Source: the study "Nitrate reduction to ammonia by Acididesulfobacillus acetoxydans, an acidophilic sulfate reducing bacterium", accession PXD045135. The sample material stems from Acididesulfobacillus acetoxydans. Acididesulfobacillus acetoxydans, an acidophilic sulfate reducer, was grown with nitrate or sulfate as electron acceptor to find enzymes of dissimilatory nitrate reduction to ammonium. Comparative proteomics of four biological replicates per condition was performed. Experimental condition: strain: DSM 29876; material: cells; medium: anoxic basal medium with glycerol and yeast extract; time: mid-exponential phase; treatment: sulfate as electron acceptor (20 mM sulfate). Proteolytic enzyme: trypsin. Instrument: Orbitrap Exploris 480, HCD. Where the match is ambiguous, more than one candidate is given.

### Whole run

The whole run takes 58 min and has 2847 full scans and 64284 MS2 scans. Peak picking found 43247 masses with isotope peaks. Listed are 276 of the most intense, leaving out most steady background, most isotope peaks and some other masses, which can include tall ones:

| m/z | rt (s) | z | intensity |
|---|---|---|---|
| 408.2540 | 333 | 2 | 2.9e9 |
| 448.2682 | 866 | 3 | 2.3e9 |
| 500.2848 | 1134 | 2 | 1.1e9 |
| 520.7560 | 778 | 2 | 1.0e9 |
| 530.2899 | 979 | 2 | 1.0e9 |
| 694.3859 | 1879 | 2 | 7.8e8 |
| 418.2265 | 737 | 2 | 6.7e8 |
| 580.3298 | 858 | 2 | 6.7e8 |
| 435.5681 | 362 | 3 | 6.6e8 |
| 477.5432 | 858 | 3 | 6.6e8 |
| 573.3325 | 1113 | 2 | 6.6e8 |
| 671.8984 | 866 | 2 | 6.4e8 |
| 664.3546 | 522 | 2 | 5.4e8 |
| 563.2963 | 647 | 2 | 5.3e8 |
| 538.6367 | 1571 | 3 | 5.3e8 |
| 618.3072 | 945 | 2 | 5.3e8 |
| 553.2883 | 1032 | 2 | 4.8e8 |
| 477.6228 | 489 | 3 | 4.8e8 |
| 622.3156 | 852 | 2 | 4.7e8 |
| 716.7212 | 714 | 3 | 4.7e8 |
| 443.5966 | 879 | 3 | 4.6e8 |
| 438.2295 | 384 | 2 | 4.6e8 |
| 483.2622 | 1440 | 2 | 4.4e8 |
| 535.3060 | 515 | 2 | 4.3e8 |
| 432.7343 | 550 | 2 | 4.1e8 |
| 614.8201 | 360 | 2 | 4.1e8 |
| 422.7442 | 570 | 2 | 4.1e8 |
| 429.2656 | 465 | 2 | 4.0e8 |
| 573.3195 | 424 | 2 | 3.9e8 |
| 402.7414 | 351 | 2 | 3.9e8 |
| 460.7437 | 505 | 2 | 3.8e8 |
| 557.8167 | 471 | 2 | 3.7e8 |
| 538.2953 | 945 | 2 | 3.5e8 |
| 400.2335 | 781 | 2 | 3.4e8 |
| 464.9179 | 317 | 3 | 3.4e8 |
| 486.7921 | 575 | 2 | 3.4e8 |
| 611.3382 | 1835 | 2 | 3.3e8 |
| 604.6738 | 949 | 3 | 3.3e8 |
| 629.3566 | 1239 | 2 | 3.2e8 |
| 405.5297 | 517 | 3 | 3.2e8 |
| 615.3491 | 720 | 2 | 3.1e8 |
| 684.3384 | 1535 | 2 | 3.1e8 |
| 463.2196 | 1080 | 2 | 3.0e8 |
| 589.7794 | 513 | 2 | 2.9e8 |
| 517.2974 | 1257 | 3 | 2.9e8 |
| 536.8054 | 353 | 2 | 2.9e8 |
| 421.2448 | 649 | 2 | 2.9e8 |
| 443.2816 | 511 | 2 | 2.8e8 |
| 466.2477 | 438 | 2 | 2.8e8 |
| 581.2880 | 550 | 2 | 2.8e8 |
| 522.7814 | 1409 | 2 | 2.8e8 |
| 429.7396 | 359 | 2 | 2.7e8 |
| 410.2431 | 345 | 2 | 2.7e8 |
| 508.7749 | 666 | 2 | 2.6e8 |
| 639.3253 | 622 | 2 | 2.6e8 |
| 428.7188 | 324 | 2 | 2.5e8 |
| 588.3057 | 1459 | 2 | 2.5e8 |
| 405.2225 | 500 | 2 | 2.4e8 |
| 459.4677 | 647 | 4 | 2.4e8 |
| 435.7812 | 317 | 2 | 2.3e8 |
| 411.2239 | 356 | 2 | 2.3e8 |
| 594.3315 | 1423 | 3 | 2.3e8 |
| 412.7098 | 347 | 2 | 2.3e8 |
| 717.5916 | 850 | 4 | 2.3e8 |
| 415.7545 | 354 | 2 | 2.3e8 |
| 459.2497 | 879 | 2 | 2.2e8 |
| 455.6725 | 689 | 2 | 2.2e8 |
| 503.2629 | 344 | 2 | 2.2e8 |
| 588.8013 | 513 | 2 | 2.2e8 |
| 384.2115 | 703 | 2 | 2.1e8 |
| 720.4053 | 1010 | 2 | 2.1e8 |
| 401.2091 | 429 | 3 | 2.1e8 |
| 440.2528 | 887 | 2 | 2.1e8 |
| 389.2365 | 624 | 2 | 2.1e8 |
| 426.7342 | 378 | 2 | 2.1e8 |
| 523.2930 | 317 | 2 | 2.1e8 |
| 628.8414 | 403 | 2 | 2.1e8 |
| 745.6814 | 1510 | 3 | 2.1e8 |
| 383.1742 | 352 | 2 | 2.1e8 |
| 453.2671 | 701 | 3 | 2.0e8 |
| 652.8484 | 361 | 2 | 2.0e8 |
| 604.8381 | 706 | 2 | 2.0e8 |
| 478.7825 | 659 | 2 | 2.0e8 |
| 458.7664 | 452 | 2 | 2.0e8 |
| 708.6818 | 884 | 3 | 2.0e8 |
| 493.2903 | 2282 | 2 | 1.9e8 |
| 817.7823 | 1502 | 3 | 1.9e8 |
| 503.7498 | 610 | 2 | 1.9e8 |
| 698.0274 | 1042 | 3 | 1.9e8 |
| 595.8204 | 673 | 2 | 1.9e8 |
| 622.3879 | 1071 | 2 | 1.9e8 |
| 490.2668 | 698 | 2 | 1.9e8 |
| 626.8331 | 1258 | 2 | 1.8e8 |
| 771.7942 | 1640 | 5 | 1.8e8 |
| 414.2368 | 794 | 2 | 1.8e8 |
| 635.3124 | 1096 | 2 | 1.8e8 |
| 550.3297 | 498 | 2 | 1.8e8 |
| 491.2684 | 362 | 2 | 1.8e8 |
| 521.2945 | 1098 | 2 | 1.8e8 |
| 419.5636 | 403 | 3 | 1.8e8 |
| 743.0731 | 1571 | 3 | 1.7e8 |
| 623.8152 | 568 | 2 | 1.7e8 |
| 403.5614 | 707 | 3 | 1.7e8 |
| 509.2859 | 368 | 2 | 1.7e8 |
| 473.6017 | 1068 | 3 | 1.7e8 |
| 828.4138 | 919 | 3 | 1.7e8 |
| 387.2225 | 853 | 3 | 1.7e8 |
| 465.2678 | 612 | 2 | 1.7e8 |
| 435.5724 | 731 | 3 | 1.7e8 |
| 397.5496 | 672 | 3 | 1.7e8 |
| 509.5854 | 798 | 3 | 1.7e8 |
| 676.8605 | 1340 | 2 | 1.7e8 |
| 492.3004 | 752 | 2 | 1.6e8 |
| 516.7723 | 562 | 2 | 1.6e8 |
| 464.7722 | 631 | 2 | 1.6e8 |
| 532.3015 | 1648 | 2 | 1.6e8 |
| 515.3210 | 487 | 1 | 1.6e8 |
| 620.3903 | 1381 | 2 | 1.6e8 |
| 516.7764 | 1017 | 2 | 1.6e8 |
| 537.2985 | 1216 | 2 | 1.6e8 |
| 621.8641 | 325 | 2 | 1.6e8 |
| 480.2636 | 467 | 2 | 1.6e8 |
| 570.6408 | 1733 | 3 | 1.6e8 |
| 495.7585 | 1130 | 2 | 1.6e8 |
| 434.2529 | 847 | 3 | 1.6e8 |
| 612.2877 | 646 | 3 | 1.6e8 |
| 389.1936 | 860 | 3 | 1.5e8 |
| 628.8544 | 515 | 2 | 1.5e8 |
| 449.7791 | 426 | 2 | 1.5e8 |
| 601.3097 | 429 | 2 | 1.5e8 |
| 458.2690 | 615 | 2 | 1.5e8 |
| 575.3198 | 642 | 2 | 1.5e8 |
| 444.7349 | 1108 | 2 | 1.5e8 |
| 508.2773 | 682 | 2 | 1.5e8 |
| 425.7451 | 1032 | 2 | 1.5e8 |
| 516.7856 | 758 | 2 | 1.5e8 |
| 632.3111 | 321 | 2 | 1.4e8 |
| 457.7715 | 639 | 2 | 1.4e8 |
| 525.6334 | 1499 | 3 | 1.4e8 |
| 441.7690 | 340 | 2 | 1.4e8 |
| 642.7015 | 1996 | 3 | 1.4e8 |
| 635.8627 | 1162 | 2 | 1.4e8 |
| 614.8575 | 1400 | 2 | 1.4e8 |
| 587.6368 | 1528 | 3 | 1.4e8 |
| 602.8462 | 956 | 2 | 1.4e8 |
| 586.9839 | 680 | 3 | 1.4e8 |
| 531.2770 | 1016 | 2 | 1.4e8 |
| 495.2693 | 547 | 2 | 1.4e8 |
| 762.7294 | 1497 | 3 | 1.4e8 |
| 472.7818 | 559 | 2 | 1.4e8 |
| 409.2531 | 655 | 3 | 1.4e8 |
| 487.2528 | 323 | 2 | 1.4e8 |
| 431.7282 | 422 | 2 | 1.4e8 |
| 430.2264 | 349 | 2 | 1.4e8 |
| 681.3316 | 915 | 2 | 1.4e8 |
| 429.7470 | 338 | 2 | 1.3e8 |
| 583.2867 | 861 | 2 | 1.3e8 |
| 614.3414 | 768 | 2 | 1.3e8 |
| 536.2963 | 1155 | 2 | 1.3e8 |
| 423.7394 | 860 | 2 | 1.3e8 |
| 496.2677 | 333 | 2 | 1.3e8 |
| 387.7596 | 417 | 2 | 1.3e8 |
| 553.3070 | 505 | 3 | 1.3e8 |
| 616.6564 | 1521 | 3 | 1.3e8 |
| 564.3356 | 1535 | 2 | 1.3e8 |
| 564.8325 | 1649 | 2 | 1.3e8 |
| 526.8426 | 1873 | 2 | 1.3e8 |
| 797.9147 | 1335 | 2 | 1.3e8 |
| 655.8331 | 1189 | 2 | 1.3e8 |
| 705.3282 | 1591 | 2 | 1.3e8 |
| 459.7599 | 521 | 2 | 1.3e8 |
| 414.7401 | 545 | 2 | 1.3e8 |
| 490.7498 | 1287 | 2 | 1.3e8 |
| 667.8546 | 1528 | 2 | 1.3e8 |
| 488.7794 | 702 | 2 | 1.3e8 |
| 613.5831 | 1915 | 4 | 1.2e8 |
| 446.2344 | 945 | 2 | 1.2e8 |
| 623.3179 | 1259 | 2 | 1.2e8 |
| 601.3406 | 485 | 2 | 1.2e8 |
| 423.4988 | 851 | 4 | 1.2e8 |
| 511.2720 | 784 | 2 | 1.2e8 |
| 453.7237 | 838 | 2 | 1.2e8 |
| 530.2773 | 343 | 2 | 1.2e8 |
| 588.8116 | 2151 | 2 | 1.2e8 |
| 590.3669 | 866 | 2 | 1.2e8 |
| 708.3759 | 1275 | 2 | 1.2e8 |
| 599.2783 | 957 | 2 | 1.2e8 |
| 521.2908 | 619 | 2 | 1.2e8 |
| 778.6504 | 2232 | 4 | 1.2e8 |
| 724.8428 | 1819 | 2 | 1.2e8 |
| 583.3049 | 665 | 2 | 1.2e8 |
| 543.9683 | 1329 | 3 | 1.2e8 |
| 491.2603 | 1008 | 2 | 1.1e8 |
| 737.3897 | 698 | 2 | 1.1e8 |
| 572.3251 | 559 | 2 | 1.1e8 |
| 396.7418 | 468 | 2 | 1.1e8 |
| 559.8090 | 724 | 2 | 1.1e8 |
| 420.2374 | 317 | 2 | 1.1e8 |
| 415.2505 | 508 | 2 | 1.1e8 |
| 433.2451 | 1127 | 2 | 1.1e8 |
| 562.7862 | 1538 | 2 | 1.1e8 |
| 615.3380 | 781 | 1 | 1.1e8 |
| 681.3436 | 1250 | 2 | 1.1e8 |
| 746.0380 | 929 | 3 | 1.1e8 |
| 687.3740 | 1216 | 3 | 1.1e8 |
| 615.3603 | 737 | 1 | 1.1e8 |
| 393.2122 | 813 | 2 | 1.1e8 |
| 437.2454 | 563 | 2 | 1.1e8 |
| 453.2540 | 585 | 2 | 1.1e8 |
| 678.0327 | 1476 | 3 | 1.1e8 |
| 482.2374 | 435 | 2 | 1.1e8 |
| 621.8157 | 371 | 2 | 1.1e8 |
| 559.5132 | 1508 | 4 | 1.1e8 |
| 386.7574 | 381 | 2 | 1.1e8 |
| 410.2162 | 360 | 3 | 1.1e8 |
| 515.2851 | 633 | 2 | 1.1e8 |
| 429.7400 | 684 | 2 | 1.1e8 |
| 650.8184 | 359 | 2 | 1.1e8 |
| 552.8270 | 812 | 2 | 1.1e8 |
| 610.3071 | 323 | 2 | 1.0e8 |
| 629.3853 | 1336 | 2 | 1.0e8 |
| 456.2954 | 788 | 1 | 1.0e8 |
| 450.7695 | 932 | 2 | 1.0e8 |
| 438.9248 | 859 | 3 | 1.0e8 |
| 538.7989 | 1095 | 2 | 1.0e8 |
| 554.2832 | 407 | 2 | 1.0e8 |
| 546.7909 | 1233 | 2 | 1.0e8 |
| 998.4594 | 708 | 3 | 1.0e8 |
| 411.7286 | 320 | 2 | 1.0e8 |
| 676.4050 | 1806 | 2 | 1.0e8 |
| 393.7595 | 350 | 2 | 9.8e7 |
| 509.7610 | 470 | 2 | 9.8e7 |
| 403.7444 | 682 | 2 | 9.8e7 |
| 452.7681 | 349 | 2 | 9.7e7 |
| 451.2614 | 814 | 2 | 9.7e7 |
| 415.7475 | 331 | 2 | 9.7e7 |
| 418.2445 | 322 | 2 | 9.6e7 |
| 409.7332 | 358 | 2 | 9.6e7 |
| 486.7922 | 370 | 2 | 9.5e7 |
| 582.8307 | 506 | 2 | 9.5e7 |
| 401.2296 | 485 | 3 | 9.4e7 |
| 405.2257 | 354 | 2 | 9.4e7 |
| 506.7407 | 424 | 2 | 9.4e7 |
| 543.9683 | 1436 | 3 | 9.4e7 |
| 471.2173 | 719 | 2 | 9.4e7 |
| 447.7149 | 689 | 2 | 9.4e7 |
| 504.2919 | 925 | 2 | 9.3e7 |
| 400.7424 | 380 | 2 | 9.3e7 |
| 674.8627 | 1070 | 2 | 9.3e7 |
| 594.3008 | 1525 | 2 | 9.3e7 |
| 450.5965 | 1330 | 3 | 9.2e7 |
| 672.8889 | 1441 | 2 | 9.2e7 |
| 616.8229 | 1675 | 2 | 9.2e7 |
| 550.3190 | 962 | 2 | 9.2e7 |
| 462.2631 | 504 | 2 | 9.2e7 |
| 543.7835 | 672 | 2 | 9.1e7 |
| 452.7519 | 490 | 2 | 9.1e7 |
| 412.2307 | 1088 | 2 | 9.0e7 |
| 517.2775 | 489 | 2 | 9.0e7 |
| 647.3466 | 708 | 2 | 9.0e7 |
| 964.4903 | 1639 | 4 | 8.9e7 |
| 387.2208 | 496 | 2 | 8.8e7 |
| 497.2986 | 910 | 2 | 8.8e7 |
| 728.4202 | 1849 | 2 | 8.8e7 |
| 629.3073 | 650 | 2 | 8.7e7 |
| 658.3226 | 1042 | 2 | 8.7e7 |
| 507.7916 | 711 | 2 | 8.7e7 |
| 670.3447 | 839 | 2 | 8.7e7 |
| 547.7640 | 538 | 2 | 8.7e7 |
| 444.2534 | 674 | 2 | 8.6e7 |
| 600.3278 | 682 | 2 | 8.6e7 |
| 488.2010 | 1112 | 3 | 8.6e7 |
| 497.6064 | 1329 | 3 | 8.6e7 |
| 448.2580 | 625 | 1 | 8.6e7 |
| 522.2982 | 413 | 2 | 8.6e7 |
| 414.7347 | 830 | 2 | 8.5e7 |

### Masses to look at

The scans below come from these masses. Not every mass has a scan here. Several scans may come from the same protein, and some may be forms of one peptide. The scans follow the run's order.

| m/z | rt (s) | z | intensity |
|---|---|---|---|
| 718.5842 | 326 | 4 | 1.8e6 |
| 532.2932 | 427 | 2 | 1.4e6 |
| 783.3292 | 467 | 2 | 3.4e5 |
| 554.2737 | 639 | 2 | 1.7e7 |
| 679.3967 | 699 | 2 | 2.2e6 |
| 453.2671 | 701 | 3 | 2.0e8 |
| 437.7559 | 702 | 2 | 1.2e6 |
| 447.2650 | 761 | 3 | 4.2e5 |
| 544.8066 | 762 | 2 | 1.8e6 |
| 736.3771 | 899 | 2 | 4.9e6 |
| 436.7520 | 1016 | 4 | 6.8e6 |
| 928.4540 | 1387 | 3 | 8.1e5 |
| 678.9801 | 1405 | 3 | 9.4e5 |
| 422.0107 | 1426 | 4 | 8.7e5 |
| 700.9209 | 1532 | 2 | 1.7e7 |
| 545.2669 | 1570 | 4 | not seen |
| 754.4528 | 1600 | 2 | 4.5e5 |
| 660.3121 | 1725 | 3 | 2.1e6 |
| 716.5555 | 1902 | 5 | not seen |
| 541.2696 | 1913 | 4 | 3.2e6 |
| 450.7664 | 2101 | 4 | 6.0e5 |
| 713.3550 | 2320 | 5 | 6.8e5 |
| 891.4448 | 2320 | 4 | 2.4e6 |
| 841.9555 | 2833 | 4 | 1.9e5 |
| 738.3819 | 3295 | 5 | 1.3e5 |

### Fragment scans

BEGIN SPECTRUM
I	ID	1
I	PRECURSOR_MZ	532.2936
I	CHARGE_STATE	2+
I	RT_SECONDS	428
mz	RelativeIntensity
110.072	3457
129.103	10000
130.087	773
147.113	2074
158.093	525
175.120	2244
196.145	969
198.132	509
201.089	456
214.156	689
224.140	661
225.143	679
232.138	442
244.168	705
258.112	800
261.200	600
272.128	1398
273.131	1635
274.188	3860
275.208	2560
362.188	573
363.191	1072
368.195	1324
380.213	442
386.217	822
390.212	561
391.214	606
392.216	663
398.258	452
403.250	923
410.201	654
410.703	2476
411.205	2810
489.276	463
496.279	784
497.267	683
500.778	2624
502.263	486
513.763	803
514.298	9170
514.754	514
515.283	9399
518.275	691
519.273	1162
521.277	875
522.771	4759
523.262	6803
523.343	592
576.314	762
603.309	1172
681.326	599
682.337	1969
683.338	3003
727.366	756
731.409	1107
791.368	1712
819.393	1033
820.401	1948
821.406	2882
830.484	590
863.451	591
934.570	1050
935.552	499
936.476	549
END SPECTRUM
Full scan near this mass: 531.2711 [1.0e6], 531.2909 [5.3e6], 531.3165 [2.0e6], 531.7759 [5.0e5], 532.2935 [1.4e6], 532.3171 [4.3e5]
Proposed sequence: no confident match

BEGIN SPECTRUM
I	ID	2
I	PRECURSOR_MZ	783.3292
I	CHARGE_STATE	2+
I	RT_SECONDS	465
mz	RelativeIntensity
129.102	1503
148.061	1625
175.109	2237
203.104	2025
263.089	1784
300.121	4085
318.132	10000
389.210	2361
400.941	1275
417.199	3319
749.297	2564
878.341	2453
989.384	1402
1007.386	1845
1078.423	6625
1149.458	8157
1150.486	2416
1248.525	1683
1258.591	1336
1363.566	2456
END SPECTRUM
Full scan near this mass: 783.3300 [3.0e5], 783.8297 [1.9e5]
Proposed sequence: TTDVAAEEKN[+0.9840]GADDE (prob. 95%)
Source protein: GCN5-related N-acetyltransferase = DSM 18033 (DEACI_0344, A0A8S0W9B5)
Labelled peaks:
- y1, 148.061
- a2, 175.109
- b2, 203.104
- y2, 263.089
- b3-18, 300.121
- b3, 318.132
- b4, 417.199
- y7, 749.297
- y8, 878.341
- y9-18, 989.384
- y9, 1007.386
- y10, 1078.423
- y11, 1149.458
- y12, 1248.525
- y13, 1363.566

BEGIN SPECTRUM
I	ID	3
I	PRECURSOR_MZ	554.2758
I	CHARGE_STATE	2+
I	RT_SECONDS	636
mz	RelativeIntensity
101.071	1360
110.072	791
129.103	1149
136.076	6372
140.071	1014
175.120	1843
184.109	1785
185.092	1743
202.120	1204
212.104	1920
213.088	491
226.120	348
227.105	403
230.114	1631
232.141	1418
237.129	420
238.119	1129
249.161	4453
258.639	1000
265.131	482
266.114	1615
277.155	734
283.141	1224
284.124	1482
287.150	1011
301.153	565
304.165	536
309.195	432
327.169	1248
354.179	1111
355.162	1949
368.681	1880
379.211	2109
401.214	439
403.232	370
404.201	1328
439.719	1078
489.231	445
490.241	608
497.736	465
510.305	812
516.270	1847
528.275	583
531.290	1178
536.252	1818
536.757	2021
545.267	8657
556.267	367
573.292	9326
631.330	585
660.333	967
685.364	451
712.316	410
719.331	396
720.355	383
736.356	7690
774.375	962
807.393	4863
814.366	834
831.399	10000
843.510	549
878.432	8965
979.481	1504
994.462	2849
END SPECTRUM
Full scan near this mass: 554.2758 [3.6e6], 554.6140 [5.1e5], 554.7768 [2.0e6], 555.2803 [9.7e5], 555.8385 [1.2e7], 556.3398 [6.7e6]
Proposed sequence: QTAAYGHFGR (prob. 99%)
Source protein: S-adenosylmethionine synthase (metK, A0A8S0X6W3)
Labelled peaks:
- a1, 101.071
- imm H, 110.072
- imm Y, 136.076
- y1, 175.120
- a2, 202.120
- b2-18, 212.104
- b2-17, 213.088
- b2, 230.114
- y2, 232.141
- b3-18, 283.141
- b3-17, 284.124
- y5^2+, 287.150
- b3, 301.153
- b4-18, 354.179
- b4-17, 355.162
- y6^2+, 368.681
- y3, 379.211
- y7^2+, 404.201
- y8^2+, 439.719
- y9^2+, 490.241
- y4, 516.270
- precursor-18^2+, 545.267
- y5-17, 556.267
- y5, 573.292
- y6-17, 719.331
- y6, 736.356
- y7, 807.393
- y8, 878.432
- y9, 979.481

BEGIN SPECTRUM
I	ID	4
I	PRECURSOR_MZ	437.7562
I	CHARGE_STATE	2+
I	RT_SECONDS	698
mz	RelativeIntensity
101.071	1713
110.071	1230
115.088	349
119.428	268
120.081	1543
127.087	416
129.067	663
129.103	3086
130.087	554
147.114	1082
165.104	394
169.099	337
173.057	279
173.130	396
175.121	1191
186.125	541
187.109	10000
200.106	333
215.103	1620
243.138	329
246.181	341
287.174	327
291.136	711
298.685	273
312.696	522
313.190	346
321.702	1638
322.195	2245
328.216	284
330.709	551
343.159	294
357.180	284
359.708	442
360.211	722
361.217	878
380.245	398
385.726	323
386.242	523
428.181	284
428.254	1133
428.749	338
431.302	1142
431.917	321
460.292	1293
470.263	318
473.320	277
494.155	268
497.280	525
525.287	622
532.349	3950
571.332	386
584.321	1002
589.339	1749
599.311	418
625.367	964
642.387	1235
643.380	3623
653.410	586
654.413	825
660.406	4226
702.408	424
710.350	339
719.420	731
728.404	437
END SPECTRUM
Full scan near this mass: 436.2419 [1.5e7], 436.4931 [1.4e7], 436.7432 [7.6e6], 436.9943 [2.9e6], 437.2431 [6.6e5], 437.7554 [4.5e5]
Proposed sequence: DVQTGKVK (prob. 99%)
Source protein: Formate--tetrahydrofolate ligase (fhs, A0A8S0VVP6)
Labelled peaks:
- imm Q, 101.071
- y1-18, 129.103
- y1-17, 130.087
- y1, 147.114
- internal GK, 186.125
- a2, 187.109
- b2, 215.103
- y2, 246.181
- internal TGK, 287.174
- y6-18^2+, 321.702
- y6-17^2+, 322.195
- y6^2+, 330.709
- b3, 343.159
- y7^2+, 380.245
- internal TGKV, 386.242
- precursor-18^2+, 428.749
- y4, 431.302
- y5, 532.349
- y6-18, 642.387
- y6-17, 643.380
- y6, 660.406
- b7, 728.404

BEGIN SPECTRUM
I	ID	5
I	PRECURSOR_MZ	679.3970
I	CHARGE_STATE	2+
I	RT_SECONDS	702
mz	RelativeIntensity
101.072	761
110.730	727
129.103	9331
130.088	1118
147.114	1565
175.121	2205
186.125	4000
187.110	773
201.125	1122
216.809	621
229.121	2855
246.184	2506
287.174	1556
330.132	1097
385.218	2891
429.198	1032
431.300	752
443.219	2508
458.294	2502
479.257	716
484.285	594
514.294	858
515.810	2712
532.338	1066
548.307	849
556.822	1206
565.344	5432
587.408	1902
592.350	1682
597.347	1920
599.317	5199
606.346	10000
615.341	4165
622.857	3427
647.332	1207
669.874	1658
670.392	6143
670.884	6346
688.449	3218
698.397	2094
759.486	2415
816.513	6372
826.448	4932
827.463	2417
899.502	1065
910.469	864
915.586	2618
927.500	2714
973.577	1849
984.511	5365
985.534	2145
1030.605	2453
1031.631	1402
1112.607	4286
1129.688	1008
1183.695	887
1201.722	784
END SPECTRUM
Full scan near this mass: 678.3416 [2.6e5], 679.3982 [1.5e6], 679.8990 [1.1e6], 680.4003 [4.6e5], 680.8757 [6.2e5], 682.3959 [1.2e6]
Against scan 4, this peptide measures about 483.28 Da heavier. Shared peaks include that scan's y1, y2, y4 and y5. Moved by the same mass: scan 4's b2 to 698.397 (b6 here), b3 to 826.448 (b7 here).
Proposed sequence: RIDVDVQTGKVK (prob. 99%)
Source protein: Formate--tetrahydrofolate ligase (fhs, A0A8S0VVP6)
Labelled peaks:
- imm Q, 101.072
- y1-18, 129.103
- y1-17, 130.088
- y1, 147.114
- internal GK, 186.125
- internal ID-28, 201.125
- internal ID, 229.121
- y2, 246.184
- internal TGK, 287.174
- internal DVD, 330.132
- b3, 385.218
- y4, 431.300
- internal IDVD, 443.219
- b4, 484.285
- y5, 532.338
- b10-17^2+, 548.307
- b10^2+, 556.822
- y11-18^2+, 592.350
- b11-18^2+, 597.347
- b5, 599.317
- b11^2+, 606.346
- precursor-18^2+, 670.392
- precursor-17^2+, 670.884
- b6, 698.397
- y7, 759.486
- b7, 826.448
- a8, 899.502
- b8-17, 910.469
- b8, 927.500
- y9, 973.577
- b9, 984.511
- b10, 1112.607
- y11-18, 1183.695

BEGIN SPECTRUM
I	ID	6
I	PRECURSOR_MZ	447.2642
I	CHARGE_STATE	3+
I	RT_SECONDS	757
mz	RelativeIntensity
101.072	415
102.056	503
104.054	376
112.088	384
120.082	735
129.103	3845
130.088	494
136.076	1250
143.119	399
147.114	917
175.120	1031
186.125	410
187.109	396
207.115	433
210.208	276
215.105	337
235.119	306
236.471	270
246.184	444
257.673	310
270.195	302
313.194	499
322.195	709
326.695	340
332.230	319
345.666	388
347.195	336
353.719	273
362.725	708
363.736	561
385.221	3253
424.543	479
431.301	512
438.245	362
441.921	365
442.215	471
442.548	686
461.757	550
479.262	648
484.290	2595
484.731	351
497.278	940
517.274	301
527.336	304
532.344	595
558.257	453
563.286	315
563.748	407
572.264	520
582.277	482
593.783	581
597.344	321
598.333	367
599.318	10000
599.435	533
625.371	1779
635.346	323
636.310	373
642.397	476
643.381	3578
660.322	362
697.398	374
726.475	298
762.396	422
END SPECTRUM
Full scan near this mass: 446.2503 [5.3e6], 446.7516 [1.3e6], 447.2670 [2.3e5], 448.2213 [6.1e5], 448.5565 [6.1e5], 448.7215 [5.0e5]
Compared with scan 5, the neutral mass is about 18.01 Da lighter. Recurring here: that scan's b3, b4, b5, y1, y2 and y4. Shifted by that mass, divided by the ion's charge: scan 5's b11^2+ to 597.344.
Proposed sequence: RIDVDVQT[-18.0106]GKVK (prob. 85%) / something else (prob. 15%)
Source protein: Formate--tetrahydrofolate ligase (fhs, A0A8S0VVP6)
Labelled peaks:
- imm Q, 101.072
- imm R-17, 112.088
- y1-18, 129.103
- y1-17, 130.088
- y1, 147.114
- internal GK, 186.125
- internal DV-28, 187.109
- internal DV, 215.105
- y2, 246.184
- y5^2+, 257.673
- b2, 270.195
- y6-17^2+, 313.194
- y7-17^2+, 362.725
- b3, 385.221
- y4, 431.301
- b4, 484.290
- b11^2+, 597.344
- b5, 599.318
- y6-17, 625.371
- y6, 642.397

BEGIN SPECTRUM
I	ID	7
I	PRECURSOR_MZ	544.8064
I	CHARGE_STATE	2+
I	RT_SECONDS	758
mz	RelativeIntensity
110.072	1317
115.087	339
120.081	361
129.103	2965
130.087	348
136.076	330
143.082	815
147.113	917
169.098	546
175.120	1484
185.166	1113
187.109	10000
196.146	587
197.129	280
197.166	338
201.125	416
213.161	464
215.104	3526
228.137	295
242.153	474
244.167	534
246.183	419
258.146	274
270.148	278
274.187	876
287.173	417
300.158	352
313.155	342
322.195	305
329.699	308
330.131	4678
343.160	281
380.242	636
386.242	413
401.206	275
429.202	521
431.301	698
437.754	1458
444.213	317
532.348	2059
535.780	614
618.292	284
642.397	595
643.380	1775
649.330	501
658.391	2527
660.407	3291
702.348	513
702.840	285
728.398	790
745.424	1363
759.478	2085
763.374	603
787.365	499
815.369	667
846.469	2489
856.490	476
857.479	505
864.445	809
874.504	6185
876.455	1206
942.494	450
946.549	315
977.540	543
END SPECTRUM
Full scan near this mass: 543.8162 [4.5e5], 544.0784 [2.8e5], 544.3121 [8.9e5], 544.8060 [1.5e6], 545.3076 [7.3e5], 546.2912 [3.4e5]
Against scan 4, this peptide measures about 214.10 Da heavier. Recurring here: that scan's b2, y1, y2, y4, y5, y6 and y7^2+. Shifted by that mass, divided by the ion's charge: that scan's b7 to 942.494 (b9 here), y6^2+ to 437.754 (y8^2+ here).
Proposed sequence: DVDVQTGKVK (prob. 99%)
Source protein: Formate--tetrahydrofolate ligase (fhs, A0A8S0VVP6)
Labelled peaks:
- y1-18, 129.103
- y1-17, 130.087
- y1, 147.113
- a2, 187.109
- b2, 215.104
- internal VQ, 228.137
- y2, 246.183
- internal TGK, 287.173
- y6-17^2+, 322.195
- b3, 330.131
- internal DVQ, 343.160
- y7^2+, 380.242
- internal TGKV, 386.242
- a4, 401.206
- b4, 429.202
- y4, 431.301
- y8^2+, 437.754
- internal DVQT, 444.213
- y5, 532.348
- y6-18, 642.397
- y6-17, 643.380
- y6, 660.407
- y7, 759.478
- y8-18, 856.490
- y8-17, 857.479
- y8, 874.504
- b9, 942.494

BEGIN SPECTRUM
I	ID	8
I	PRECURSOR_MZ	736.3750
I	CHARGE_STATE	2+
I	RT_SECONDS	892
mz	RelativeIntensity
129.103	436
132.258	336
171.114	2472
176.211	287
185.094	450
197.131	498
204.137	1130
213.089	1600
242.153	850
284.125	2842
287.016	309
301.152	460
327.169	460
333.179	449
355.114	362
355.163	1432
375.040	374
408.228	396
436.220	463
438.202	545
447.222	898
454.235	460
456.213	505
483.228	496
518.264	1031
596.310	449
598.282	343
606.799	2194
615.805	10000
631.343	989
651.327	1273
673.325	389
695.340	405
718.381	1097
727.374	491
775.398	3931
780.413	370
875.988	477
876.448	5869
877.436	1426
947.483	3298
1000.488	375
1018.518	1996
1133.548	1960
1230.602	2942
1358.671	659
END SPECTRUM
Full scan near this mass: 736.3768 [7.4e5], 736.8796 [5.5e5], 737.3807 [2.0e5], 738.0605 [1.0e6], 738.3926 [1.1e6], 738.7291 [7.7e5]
Proposed sequence: IGAPDAATGSLANEGK (prob. 99%)
Source protein: Leu/Ile/Val-binding protein homolog 5 (DEACI_1848, A0A8S0Y2U3)
Labelled peaks:
- y1-18, 129.103
- b2, 171.114
- internal PD-28, 185.094
- y2, 204.137
- internal PD, 213.089
- b3, 242.153
- internal APD, 284.125
- internal AATG, 301.152
- y3, 333.179
- internal APDA, 355.163
- b5-18, 436.220
- y4, 447.222
- b5, 454.235
- internal PDAAT, 456.213
- y5, 518.264
- b7, 596.310
- y13-18^2+, 606.799
- y13^2+, 615.805
- y6, 631.343
- y14^2+, 651.327
- y7, 718.381
- precursor-18^2+, 727.374
- y8, 775.398
- y9, 876.448
- y10, 947.483
- y11, 1018.518
- y12, 1133.548
- y13, 1230.602
- y15, 1358.671

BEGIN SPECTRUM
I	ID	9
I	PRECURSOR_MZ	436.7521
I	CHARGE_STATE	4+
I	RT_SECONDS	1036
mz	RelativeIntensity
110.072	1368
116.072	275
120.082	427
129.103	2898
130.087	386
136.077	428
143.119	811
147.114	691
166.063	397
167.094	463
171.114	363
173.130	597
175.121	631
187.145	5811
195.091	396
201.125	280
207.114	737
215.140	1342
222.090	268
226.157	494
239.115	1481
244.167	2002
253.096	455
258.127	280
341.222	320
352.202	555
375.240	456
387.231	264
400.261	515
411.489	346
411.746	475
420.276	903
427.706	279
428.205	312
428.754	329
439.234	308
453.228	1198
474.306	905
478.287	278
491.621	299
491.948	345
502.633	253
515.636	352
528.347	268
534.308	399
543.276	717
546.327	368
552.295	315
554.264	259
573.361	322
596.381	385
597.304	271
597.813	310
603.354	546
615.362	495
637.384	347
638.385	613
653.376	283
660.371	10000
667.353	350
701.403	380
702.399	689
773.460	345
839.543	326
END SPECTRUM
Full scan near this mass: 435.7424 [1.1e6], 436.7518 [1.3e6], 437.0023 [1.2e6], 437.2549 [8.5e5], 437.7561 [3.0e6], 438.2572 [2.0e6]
Proposed sequence: THLSLTHDPTLKGVPK (prob. 99%)
Source protein: Formate--tetrahydrofolate ligase (fhs, A0A8S0VVP6)
Labelled peaks:
- imm H, 110.072
- y1-18, 129.103
- y1-17, 130.087
- y1, 147.114
- y2-18, 226.157
- b2, 239.115
- y2, 244.167
- b3, 352.202
- y4, 400.261
- y15^4+, 411.489
- y8^2+, 420.276
- b4, 439.234
- b8^2+, 453.228
- y14^3+, 502.633
- b5-18, 534.308
- b10-18^2+, 543.276
- internal PTLKGV, 596.381
- b6, 653.376
- y8, 839.543

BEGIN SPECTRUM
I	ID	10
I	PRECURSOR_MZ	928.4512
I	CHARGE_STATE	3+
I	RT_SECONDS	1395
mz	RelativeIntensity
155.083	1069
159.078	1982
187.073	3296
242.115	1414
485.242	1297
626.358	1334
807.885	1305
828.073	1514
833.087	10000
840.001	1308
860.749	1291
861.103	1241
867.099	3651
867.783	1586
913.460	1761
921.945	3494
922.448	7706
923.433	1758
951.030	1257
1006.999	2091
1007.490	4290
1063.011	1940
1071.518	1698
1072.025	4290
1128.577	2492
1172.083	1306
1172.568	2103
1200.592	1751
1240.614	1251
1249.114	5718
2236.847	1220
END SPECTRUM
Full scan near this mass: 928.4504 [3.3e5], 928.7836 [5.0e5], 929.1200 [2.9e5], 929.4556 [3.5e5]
Proposed sequence: no peptide assigned

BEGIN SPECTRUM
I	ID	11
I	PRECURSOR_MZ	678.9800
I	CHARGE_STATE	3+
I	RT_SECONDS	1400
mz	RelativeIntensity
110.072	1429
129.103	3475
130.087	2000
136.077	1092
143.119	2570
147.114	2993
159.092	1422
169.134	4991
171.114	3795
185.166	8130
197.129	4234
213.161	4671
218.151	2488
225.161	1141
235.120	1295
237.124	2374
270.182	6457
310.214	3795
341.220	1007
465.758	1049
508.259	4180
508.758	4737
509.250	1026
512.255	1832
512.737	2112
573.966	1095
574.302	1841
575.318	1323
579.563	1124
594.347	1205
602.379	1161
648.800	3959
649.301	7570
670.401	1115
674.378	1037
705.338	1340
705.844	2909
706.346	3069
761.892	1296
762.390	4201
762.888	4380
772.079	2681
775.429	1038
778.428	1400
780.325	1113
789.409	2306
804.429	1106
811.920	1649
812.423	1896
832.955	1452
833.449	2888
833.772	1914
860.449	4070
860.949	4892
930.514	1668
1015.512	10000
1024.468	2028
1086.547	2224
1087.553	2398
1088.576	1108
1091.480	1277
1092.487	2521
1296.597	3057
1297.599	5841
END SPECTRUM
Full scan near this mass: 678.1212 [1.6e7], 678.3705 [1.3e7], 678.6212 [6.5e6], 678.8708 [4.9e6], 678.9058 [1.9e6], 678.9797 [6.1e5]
Proposed sequence: no reliable match

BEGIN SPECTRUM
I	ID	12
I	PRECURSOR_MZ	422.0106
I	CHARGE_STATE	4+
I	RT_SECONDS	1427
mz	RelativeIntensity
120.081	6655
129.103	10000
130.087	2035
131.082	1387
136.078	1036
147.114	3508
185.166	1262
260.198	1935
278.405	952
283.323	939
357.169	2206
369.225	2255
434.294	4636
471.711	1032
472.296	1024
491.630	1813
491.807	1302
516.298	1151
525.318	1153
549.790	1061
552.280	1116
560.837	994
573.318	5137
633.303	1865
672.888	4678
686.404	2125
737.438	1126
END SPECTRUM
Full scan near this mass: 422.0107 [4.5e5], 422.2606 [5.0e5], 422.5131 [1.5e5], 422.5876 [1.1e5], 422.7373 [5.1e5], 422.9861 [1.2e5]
Proposed sequence: LVKTNFDLRPAGIIK (prob. 90%)
Source protein: S-adenosylmethionine synthase (metK, A0A8S0X6W3)
Labelled peaks:
- imm F, 120.081
- y1-18, 129.103
- y1-17, 130.087
- y1, 147.114
- a2, 185.166
- y2, 260.198
- y8^2+, 434.294
- y13^3+, 491.630
- y9^2+, 491.807
- y12^2+, 672.888

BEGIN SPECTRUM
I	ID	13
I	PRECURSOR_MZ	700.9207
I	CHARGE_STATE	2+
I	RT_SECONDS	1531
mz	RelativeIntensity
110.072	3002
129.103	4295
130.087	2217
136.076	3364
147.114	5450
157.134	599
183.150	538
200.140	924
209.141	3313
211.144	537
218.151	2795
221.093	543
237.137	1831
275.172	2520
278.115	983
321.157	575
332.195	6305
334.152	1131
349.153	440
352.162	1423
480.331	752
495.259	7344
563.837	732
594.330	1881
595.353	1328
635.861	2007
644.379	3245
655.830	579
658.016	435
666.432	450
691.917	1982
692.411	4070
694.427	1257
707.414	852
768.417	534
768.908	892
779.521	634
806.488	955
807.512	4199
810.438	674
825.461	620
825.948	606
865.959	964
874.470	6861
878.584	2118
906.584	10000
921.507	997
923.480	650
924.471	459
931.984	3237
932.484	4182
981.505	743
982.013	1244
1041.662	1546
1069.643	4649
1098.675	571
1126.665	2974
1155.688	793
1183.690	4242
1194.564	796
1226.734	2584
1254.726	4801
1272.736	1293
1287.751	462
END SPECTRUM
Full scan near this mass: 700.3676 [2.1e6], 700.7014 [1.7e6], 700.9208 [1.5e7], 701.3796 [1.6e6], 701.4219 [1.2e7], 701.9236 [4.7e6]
Proposed sequence: LPIRDVLVYGGAK (prob. 99%)
Source protein: Formate--tetrahydrofolate ligase (fhs, A0A8S0VVP6)
Labelled peaks:
- y1-18, 129.103
- y1-17, 130.087
- imm Y, 136.076
- y1, 147.114
- a2, 183.150
- y2-18, 200.140
- b2, 211.144
- y2, 218.151
- internal YG, 221.093
- y3, 275.172
- internal YGG, 278.115
- y4, 332.195
- internal YGGA, 349.153
- b4, 480.331
- y5, 495.259
- b10^2+, 563.837
- y6, 594.330
- b5, 595.353
- y12-17^2+, 635.861
- y12^2+, 644.379
- a6, 666.432
- precursor-18^2+, 691.917
- precursor-17^2+, 692.411
- b6, 694.427
- y7, 707.414
- a7, 779.521
- y8, 806.488
- b7, 807.512
- a8, 878.584
- b8, 906.584
- y9, 921.507
- b9, 1069.643
- a10, 1098.675
- b10, 1126.665
- a11, 1155.688
- b11, 1183.690
- a12, 1226.734
- b12, 1254.726
- y12, 1287.751

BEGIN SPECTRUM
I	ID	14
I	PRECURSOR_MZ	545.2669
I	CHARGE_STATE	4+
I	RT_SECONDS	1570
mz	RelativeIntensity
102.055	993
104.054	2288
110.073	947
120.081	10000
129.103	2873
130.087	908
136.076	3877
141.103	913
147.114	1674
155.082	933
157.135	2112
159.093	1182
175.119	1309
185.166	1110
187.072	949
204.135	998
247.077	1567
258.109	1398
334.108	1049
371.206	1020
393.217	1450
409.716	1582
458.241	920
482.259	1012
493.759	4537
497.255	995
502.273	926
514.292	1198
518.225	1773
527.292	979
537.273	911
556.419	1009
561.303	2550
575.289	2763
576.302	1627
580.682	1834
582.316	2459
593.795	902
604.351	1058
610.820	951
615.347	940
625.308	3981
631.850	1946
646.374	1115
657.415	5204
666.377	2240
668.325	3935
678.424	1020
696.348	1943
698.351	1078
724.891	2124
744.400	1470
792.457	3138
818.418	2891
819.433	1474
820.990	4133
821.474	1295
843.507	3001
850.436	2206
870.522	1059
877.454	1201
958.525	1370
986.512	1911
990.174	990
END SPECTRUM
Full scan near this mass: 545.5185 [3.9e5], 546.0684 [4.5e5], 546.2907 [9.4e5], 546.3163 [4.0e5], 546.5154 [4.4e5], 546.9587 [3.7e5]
Proposed sequence: AKRFEADPAYADFATMM[+15.9949]VK (prob. 90%) / AKRFEADPAYADFATM[+15.9949]MVK (prob. 10%)
Source protein: Formate--tetrahydrofolate ligase (fhs, A0A8S0VVP6)
Labelled peaks, assuming the first:
- imm E, 102.055
- imm M, 104.054
- imm F, 120.081
- y1-18, 129.103
- y1-17, 130.087
- imm Y, 136.076
- y1, 147.114
- y3, 393.217
- b7^2+, 409.716
- b8^2+, 458.241
- b9^2+, 493.759
- internal PAYAD, 518.225
- b10^2+, 575.289
- y5, 625.308
- b12^2+, 668.325
- y6, 696.348
- b7, 818.418
- b9, 986.512

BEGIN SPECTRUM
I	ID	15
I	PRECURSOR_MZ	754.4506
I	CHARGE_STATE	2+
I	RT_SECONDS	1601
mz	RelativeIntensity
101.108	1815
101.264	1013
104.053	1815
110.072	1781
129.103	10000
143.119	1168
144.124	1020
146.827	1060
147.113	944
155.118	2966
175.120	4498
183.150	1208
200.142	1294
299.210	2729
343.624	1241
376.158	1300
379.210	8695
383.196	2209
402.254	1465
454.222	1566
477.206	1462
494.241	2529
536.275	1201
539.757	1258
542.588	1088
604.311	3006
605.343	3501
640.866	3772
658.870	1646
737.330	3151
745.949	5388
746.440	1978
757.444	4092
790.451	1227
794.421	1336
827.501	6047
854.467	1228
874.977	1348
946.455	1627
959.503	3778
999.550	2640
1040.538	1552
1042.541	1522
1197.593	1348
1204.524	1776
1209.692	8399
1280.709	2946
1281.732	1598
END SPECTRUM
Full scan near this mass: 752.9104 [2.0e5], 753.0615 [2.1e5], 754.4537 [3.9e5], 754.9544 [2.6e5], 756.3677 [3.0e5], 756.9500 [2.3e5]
Proposed sequence: KVAPLGDPIEITVR (prob. 90%)
Source protein: FeoA domain (DEACI_2630, A0A8S0W8N6)
Labelled peaks:
- a1, 101.108
- y1, 175.120
- b3, 299.210
- internal PLGD, 383.196
- y11^2+, 605.343
- y12^2+, 640.866
- b13-17^2+, 658.870
- y7, 827.501
- y9, 999.550
- y11, 1209.692
- y12, 1280.709

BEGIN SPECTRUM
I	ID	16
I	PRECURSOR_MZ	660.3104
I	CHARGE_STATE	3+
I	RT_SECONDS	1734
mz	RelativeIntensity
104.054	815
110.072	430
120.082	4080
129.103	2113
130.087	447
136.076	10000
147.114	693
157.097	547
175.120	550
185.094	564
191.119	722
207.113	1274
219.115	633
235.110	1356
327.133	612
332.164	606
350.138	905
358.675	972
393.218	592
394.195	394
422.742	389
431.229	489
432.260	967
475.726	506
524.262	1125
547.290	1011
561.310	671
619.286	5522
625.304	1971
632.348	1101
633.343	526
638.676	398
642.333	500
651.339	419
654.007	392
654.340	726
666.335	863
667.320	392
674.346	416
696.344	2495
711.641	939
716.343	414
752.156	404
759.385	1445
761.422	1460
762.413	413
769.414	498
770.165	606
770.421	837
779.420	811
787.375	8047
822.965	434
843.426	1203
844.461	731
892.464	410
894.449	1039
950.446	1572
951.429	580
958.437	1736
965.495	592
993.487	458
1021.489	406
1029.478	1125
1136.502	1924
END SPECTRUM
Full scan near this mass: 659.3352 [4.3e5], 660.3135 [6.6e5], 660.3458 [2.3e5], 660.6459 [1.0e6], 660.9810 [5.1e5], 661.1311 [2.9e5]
Compared with scan 14, this peptide measures about 199.13 Da lighter. Shared peaks include that scan's y1, y3, y5 and y6. Moved by the same mass, divided by the ion's charge: that scan's b7 to 619.286 (b5 here), b8^2+ to 358.675 (b6^2+ here), b9 to 787.375 (b7 here), b9^2+ to 394.195 (b7^2+ here), b10^2+ to 475.726 (b8^2+ here).
Proposed sequence: RFEADPAYADFATMM[+15.9949]VK (prob. 90%) / RFEADPAYADFATM[+15.9949]MVK (prob. 10%)
Source protein: Formate--tetrahydrofolate ligase (fhs, A0A8S0VVP6)
Labelled peaks, assuming the first:
- imm M, 104.054
- imm F, 120.082
- y1-18, 129.103
- y1-17, 130.087
- imm Y, 136.076
- y1, 147.114
- internal FA-28, 191.119
- internal AY-28, 207.113
- internal FA, 219.115
- internal AY, 235.110
- internal PAY, 332.164
- internal YAD, 350.138
- b6^2+, 358.675
- y3, 393.218
- b7^2+, 394.195
- b8^2+, 475.726
- y4, 524.262
- y5-64, 561.310
- b5, 619.286
- y5, 625.304
- y6-64, 632.348
- y6, 696.344
- b6, 716.343
- a7, 759.385
- y7-64, 779.420
- b7, 787.375
- y7, 843.426
- y8-64, 894.449
- b8, 950.446
- y8, 958.437
- a9, 993.487
- b9, 1021.489
- y9, 1029.478
- b10, 1136.502

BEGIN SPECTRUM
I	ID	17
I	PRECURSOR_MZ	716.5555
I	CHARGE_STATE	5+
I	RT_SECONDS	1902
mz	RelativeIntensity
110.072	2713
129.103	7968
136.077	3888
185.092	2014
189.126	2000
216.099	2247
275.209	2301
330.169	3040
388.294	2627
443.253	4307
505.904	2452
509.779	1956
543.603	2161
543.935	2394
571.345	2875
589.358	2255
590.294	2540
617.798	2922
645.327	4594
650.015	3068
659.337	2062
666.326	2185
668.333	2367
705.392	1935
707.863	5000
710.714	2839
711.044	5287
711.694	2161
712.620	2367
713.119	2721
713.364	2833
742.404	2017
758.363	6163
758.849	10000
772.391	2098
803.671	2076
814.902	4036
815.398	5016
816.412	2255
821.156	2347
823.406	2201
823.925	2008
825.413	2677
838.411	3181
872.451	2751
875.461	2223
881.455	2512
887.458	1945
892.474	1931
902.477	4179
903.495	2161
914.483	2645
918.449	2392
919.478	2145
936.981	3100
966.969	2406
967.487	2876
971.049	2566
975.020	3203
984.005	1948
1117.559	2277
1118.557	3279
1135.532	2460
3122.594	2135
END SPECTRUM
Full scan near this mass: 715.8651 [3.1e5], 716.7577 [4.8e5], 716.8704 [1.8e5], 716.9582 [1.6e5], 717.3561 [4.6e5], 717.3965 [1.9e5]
Proposed sequence: QTAAYGHFGRTDLDLPWEM[+15.9949]TDKAEALKEQAGL (prob. 60%) / something else (prob. 40%)
Source protein: S-adenosylmethionine synthase (metK, A0A8S0X6W3), if the peptide is right
Labelled peaks:
- imm H, 110.072
- imm Y, 136.077
- y2, 189.126
- b14-18^2+, 758.363
- b14-17^2+, 758.849
- b15-18^2+, 814.902
- b15-17^2+, 815.398
- y15-18^2+, 816.412
- y15^2+, 825.413
- y16^2+, 918.449
- y17^2+, 966.969

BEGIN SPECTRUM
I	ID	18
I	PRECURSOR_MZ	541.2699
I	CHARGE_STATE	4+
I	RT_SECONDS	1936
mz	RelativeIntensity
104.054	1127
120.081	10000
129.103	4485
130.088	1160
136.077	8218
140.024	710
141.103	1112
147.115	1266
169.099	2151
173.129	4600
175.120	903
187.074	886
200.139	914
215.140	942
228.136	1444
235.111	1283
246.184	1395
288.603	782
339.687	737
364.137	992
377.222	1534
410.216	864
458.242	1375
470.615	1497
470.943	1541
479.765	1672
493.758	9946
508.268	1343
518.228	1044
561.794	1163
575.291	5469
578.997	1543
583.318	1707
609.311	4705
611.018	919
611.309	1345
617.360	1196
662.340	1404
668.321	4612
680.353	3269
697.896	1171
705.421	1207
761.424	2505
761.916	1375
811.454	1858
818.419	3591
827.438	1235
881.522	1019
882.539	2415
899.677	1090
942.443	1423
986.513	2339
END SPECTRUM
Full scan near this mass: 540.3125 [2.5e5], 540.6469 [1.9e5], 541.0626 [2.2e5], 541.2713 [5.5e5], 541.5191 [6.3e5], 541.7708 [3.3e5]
Compared with scan 14, the neutral mass is about 15.99 Da lighter. The peaks in common include scan 14's b7, b8^2+, b9, b9^2+, b10^2+, b12^2+ and y1. Moved by the same mass: scan 14's y3 to 377.222, y5 to 609.311, y6 to 680.353.
Proposed sequence: AKRFEADPAYADFATMMVK (prob. 99%)
Source protein: Formate--tetrahydrofolate ligase (fhs, A0A8S0VVP6)
Labelled peaks:
- imm M, 104.054
- imm F, 120.081
- y1-18, 129.103
- y1-17, 130.088
- imm Y, 136.077
- internal PA-28, 141.103
- y1, 147.115
- internal PA, 169.099
- internal AD, 187.074
- b2, 200.139
- internal AY, 235.111
- y2, 246.184
- internal TMM, 364.137
- y3, 377.222
- b8^2+, 458.242
- b9^2+, 493.758
- y4, 508.268
- internal PAYAD, 518.228
- b10^2+, 575.291
- y5, 609.311
- y6-18, 662.340
- b12^2+, 668.321
- y6, 680.353
- b7, 818.419
- y8, 942.443
- b9, 986.513

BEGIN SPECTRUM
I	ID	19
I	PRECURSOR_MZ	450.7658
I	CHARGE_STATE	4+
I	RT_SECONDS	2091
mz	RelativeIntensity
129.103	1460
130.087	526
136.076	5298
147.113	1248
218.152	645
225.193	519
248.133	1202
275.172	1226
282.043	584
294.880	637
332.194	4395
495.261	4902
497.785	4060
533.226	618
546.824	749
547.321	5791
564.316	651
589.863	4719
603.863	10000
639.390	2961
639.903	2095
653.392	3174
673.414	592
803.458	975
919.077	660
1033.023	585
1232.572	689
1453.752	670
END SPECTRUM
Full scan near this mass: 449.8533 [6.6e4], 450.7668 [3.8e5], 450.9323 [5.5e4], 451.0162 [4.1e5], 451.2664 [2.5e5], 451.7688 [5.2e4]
Relative to scan 13, this peptide measures about 399.21 Da heavier. Shared peaks include that scan's y1, y2, y3, y4 and y5.
Proposed sequence: GWRLPIRDVLVYGGAK (prob. 99%)
Source protein: Formate--tetrahydrofolate ligase (fhs, A0A8S0VVP6)
Labelled peaks:
- y1-18, 129.103
- y1-17, 130.087
- imm Y, 136.076
- y1, 147.113
- y2, 218.152
- y5^2+, 248.133
- y3, 275.172
- y4, 332.194
- y5, 495.261
- b8^2+, 497.785
- b9^2+, 547.321
- b10^2+, 603.863
- b11^2+, 653.392

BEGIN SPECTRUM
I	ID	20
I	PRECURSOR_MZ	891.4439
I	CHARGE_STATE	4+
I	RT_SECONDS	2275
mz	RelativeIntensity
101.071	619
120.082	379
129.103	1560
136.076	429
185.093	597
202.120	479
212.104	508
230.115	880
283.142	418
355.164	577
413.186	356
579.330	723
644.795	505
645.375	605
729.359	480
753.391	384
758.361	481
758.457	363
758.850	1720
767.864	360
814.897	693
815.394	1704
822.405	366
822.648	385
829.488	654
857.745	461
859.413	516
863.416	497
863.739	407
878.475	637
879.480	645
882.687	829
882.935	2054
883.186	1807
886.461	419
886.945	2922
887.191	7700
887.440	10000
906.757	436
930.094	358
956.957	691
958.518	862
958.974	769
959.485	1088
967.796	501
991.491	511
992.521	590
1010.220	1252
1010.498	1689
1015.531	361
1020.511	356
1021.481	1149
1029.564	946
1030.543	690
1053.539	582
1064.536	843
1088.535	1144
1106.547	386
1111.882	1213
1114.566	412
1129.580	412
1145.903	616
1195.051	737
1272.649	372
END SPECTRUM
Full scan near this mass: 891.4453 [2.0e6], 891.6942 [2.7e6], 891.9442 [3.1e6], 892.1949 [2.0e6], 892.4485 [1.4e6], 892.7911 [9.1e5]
Proposed sequence: QTAAYGHFGRTDLDLPWEMTDKAEALKEQAGL (prob. 90%)
Source protein: S-adenosylmethionine synthase (metK, A0A8S0X6W3)
Labelled peaks:
- a1, 101.071
- imm F, 120.082
- imm Y, 136.076
- a2, 202.120
- b2-18, 212.104
- b2, 230.115
- b3-18, 283.142
- b4-17, 355.164
- internal PWE, 413.186
- y11^2+, 579.330
- b12-17^2+, 644.795
- y20^3+, 753.391
- b14-18^2+, 758.361
- y7, 758.457
- b14-17^2+, 758.850
- b15-18^2+, 814.897
- b15-17^2+, 815.394
- y8, 829.488
- b16-18^2+, 863.416
- precursor-18^4+, 886.945
- precursor-17^4+, 887.191
- precursor-17^4+ iso1, 887.440
- b17-17^2+, 956.957
- y9, 958.518
- y17^2+, 958.974
- y18^2+, 1015.531
- b18-17^2+, 1021.481
- y10, 1029.564
- y28^3+, 1064.536
- y30^3+, 1111.882
- y20^2+, 1129.580
- b21-17^2+, 1195.051

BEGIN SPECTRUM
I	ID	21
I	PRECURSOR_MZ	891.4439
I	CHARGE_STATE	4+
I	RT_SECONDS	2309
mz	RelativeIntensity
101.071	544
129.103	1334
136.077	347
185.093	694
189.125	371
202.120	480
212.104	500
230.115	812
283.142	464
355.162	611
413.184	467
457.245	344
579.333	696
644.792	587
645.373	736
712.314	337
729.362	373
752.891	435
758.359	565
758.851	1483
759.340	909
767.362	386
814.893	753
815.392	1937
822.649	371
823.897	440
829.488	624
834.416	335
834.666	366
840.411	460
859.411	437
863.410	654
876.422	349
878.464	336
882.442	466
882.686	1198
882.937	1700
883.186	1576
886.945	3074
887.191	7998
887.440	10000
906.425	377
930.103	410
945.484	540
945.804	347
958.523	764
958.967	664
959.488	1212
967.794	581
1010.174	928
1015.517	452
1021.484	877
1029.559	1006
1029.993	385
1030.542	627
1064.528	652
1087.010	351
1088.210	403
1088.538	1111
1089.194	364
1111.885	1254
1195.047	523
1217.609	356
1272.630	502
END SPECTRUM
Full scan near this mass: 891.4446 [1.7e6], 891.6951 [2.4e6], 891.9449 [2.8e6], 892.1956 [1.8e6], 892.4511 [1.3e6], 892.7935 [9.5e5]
The same precursor as scan 20. Recurring here: that scan's y8, y9, y10, y11^2+, y17^2+, y18^2+, y28^3+ and y30^3+.
Proposed sequence: QTAAYGHFGRTDLDLPWEMTDKAEALKEQAGL (prob. 90%)
Source protein: S-adenosylmethionine synthase (metK, A0A8S0X6W3)
Labelled peaks:
- a1, 101.071
- imm Y, 136.077
- y2, 189.125
- a2, 202.120
- b2-18, 212.104
- b2, 230.115
- b3-18, 283.142
- b4-17, 355.162
- internal PWE, 413.184
- internal KEQA, 457.245
- y11^2+, 579.333
- b12-17^2+, 644.792
- y6, 645.373
- b7-17, 712.314
- y14^2+, 752.891
- b14-18^2+, 758.359
- b14-17^2+, 758.851
- b14^2+, 767.362
- b15-18^2+, 814.893
- b15-17^2+, 815.392
- b15^2+, 823.897
- y8, 829.488
- b16-18^2+, 863.410
- precursor-18^4+, 886.945
- precursor-17^4+, 887.191
- precursor-17^4+ iso1, 887.440
- y25^3+, 945.484
- y9, 958.523
- y17^2+, 958.967
- y27^3+, 1010.174
- y18^2+, 1015.517
- b18-17^2+, 1021.484
- y10, 1029.559
- b18^2+, 1029.993
- y28^3+, 1064.528
- b19-17^2+, 1087.010
- y29^3+, 1088.210
- y29^3+ iso1, 1088.538
- y30^3+, 1111.885
- b21-17^2+, 1195.047

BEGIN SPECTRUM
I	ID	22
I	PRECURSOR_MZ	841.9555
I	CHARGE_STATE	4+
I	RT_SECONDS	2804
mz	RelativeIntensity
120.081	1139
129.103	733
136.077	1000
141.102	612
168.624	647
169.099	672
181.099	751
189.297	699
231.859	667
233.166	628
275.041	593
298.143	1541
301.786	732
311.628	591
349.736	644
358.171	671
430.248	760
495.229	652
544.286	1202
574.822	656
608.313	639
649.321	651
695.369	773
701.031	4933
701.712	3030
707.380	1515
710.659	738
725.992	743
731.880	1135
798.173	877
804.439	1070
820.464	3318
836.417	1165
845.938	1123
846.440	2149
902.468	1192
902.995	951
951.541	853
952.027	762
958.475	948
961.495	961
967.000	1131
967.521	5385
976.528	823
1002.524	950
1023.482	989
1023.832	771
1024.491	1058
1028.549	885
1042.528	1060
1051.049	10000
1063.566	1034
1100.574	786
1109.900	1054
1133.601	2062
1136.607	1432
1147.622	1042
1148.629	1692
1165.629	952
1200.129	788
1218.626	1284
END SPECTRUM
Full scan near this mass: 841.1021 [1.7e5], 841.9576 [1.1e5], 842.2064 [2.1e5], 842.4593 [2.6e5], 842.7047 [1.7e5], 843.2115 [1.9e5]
Proposed sequence: DLLEHVIFPTVPAELLDEHTKYFINPTGR (prob. 99%)
Source protein: S-adenosylmethionine synthase (metK, A0A8S0X6W3)
Labelled peaks:
- imm F, 120.081
- imm Y, 136.077
- internal PA-28, 141.102
- internal PA, 169.099
- internal PAE, 298.143
- y4, 430.248
- y5, 544.286
- b5, 608.313
- y18^3+, 701.031
- b6, 707.380
- y12^2+, 731.880
- y7, 804.439
- b7, 820.464
- y14^2+, 845.938
- y14^2+ iso1, 846.440
- y15^2+, 902.468
- b17^2+, 952.027
- y16-17^2+, 958.475
- y16^2+, 967.000
- b8, 967.521
- y17^2+, 1002.524
- y18-17^2+, 1042.528
- y18^2+, 1051.049
- y19^2+, 1100.574
- b10-18, 1147.622
- b10, 1165.629

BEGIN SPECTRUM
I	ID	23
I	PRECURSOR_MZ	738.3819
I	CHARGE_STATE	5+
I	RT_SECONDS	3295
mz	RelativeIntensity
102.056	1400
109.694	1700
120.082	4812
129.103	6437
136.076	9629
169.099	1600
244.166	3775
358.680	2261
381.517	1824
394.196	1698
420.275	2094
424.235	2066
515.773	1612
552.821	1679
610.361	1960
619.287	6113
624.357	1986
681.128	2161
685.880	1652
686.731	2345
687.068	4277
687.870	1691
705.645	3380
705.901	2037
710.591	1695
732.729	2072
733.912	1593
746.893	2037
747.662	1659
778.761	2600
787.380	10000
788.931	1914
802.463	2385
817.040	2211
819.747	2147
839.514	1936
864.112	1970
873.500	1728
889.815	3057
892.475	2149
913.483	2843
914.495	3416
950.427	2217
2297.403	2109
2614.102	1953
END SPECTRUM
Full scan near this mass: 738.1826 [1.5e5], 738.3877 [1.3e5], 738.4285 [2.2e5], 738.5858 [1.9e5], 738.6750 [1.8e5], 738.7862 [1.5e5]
Relative to scan 16, this peptide measures about 1708.96 Da heavier. The peaks in common include scan 16's b5, b6^2+, b7, b7^2+ and b8.
Proposed sequence: RFEADPAYADFATMMVKTHLSLTHDPTLKGVPK (prob. 60%) / something else (prob. 40%)
Source protein: Formate--tetrahydrofolate ligase (fhs, A0A8S0VVP6), if the peptide is right
Labelled peaks:
- imm E, 102.056
- imm F, 120.082
- y1-18, 129.103
- imm Y, 136.076
- y2, 244.166
- b6^2+, 358.680
- b7^2+, 394.196
- y8^2+, 420.275
- b5, 619.287
- y21^3+, 778.761
- b7, 787.380
- y24^3+, 889.815
- y25^3+, 913.483
- b8, 950.427

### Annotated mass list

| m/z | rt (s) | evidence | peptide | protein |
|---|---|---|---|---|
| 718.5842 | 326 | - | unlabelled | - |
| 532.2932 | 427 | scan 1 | unlabelled | - |
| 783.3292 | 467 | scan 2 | TTDVAAEEKN[+0.9840]GADDE | GCN5-related N-acetyltransferase = DSM 18033 (A0A8S0W9B5) |
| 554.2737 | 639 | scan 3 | QTAAYGHFGR | metK |
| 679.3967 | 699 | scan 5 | RIDVDVQTGKVK | fhs |
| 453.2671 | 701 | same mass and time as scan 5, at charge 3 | RIDVDVQTGKVK | fhs |
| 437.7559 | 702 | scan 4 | DVQTGKVK | fhs |
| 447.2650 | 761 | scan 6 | RIDVDVQT[-18.0106]GKVK | fhs |
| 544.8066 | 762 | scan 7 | DVDVQTGKVK | fhs |
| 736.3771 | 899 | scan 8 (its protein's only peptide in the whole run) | IGAPDAATGSLANEGK | Leu/Ile/Val-binding protein homolog 5 (A0A8S0Y2U3) (rests on one peptide) |
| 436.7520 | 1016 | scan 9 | THLSLTHDPTLKGVPK | fhs |
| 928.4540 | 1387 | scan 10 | unlabelled | - |
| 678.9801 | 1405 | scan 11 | unlabelled | - |
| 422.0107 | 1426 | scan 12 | LVKTNFDLRPAGIIK | metK |
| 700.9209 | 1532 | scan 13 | LPIRDVLVYGGAK | fhs |
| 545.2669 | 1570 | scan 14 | AKRFEADPAYADFATMM[+15.9949]VK (site uncertain) | fhs |
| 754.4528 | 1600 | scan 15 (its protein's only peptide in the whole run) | KVAPLGDPIEITVR | FeoA domain (A0A8S0W8N6) (rests on one peptide) |
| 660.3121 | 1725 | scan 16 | RFEADPAYADFATMM[+15.9949]VK (site uncertain) | fhs |
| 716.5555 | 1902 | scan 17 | QTAAYGHFGRTDLDLPWEM[+15.9949]TDKAEALKEQAGL (uncertain) | metK, if the peptide is right |
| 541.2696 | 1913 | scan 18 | AKRFEADPAYADFATMMVK | fhs |
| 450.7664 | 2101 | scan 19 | GWRLPIRDVLVYGGAK | fhs |
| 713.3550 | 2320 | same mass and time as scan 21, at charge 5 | QTAAYGHFGRTDLDLPWEMTDKAEALKEQAGL | metK |
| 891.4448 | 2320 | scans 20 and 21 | QTAAYGHFGRTDLDLPWEMTDKAEALKEQAGL | metK |
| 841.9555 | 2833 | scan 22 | DLLEHVIFPTVPAELLDEHTKYFINPTGR | metK |
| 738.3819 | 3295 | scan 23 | RFEADPAYADFATMMVKTHLSLTHDPTLKGVPK (uncertain) | fhs, if the peptide is right |

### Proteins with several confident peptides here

- Scans 3, 12, 20, 21 and 22: 4 peptides of S-adenosylmethionine synthase (metK, A0A8S0X6W3). These scans cover residues 213-241, 340-354 and 365-396 of its 396 residues. Scan 17 may belong here too.
- Scans 4, 5, 6, 7, 9, 13, 14, 16, 18 and 19: 8 peptides of Formate--tetrahydrofolate ligase (fhs, A0A8S0VVP6). These scans cover residues 499-549 and 572-583 of its 586 residues. Scan 23 may belong here too.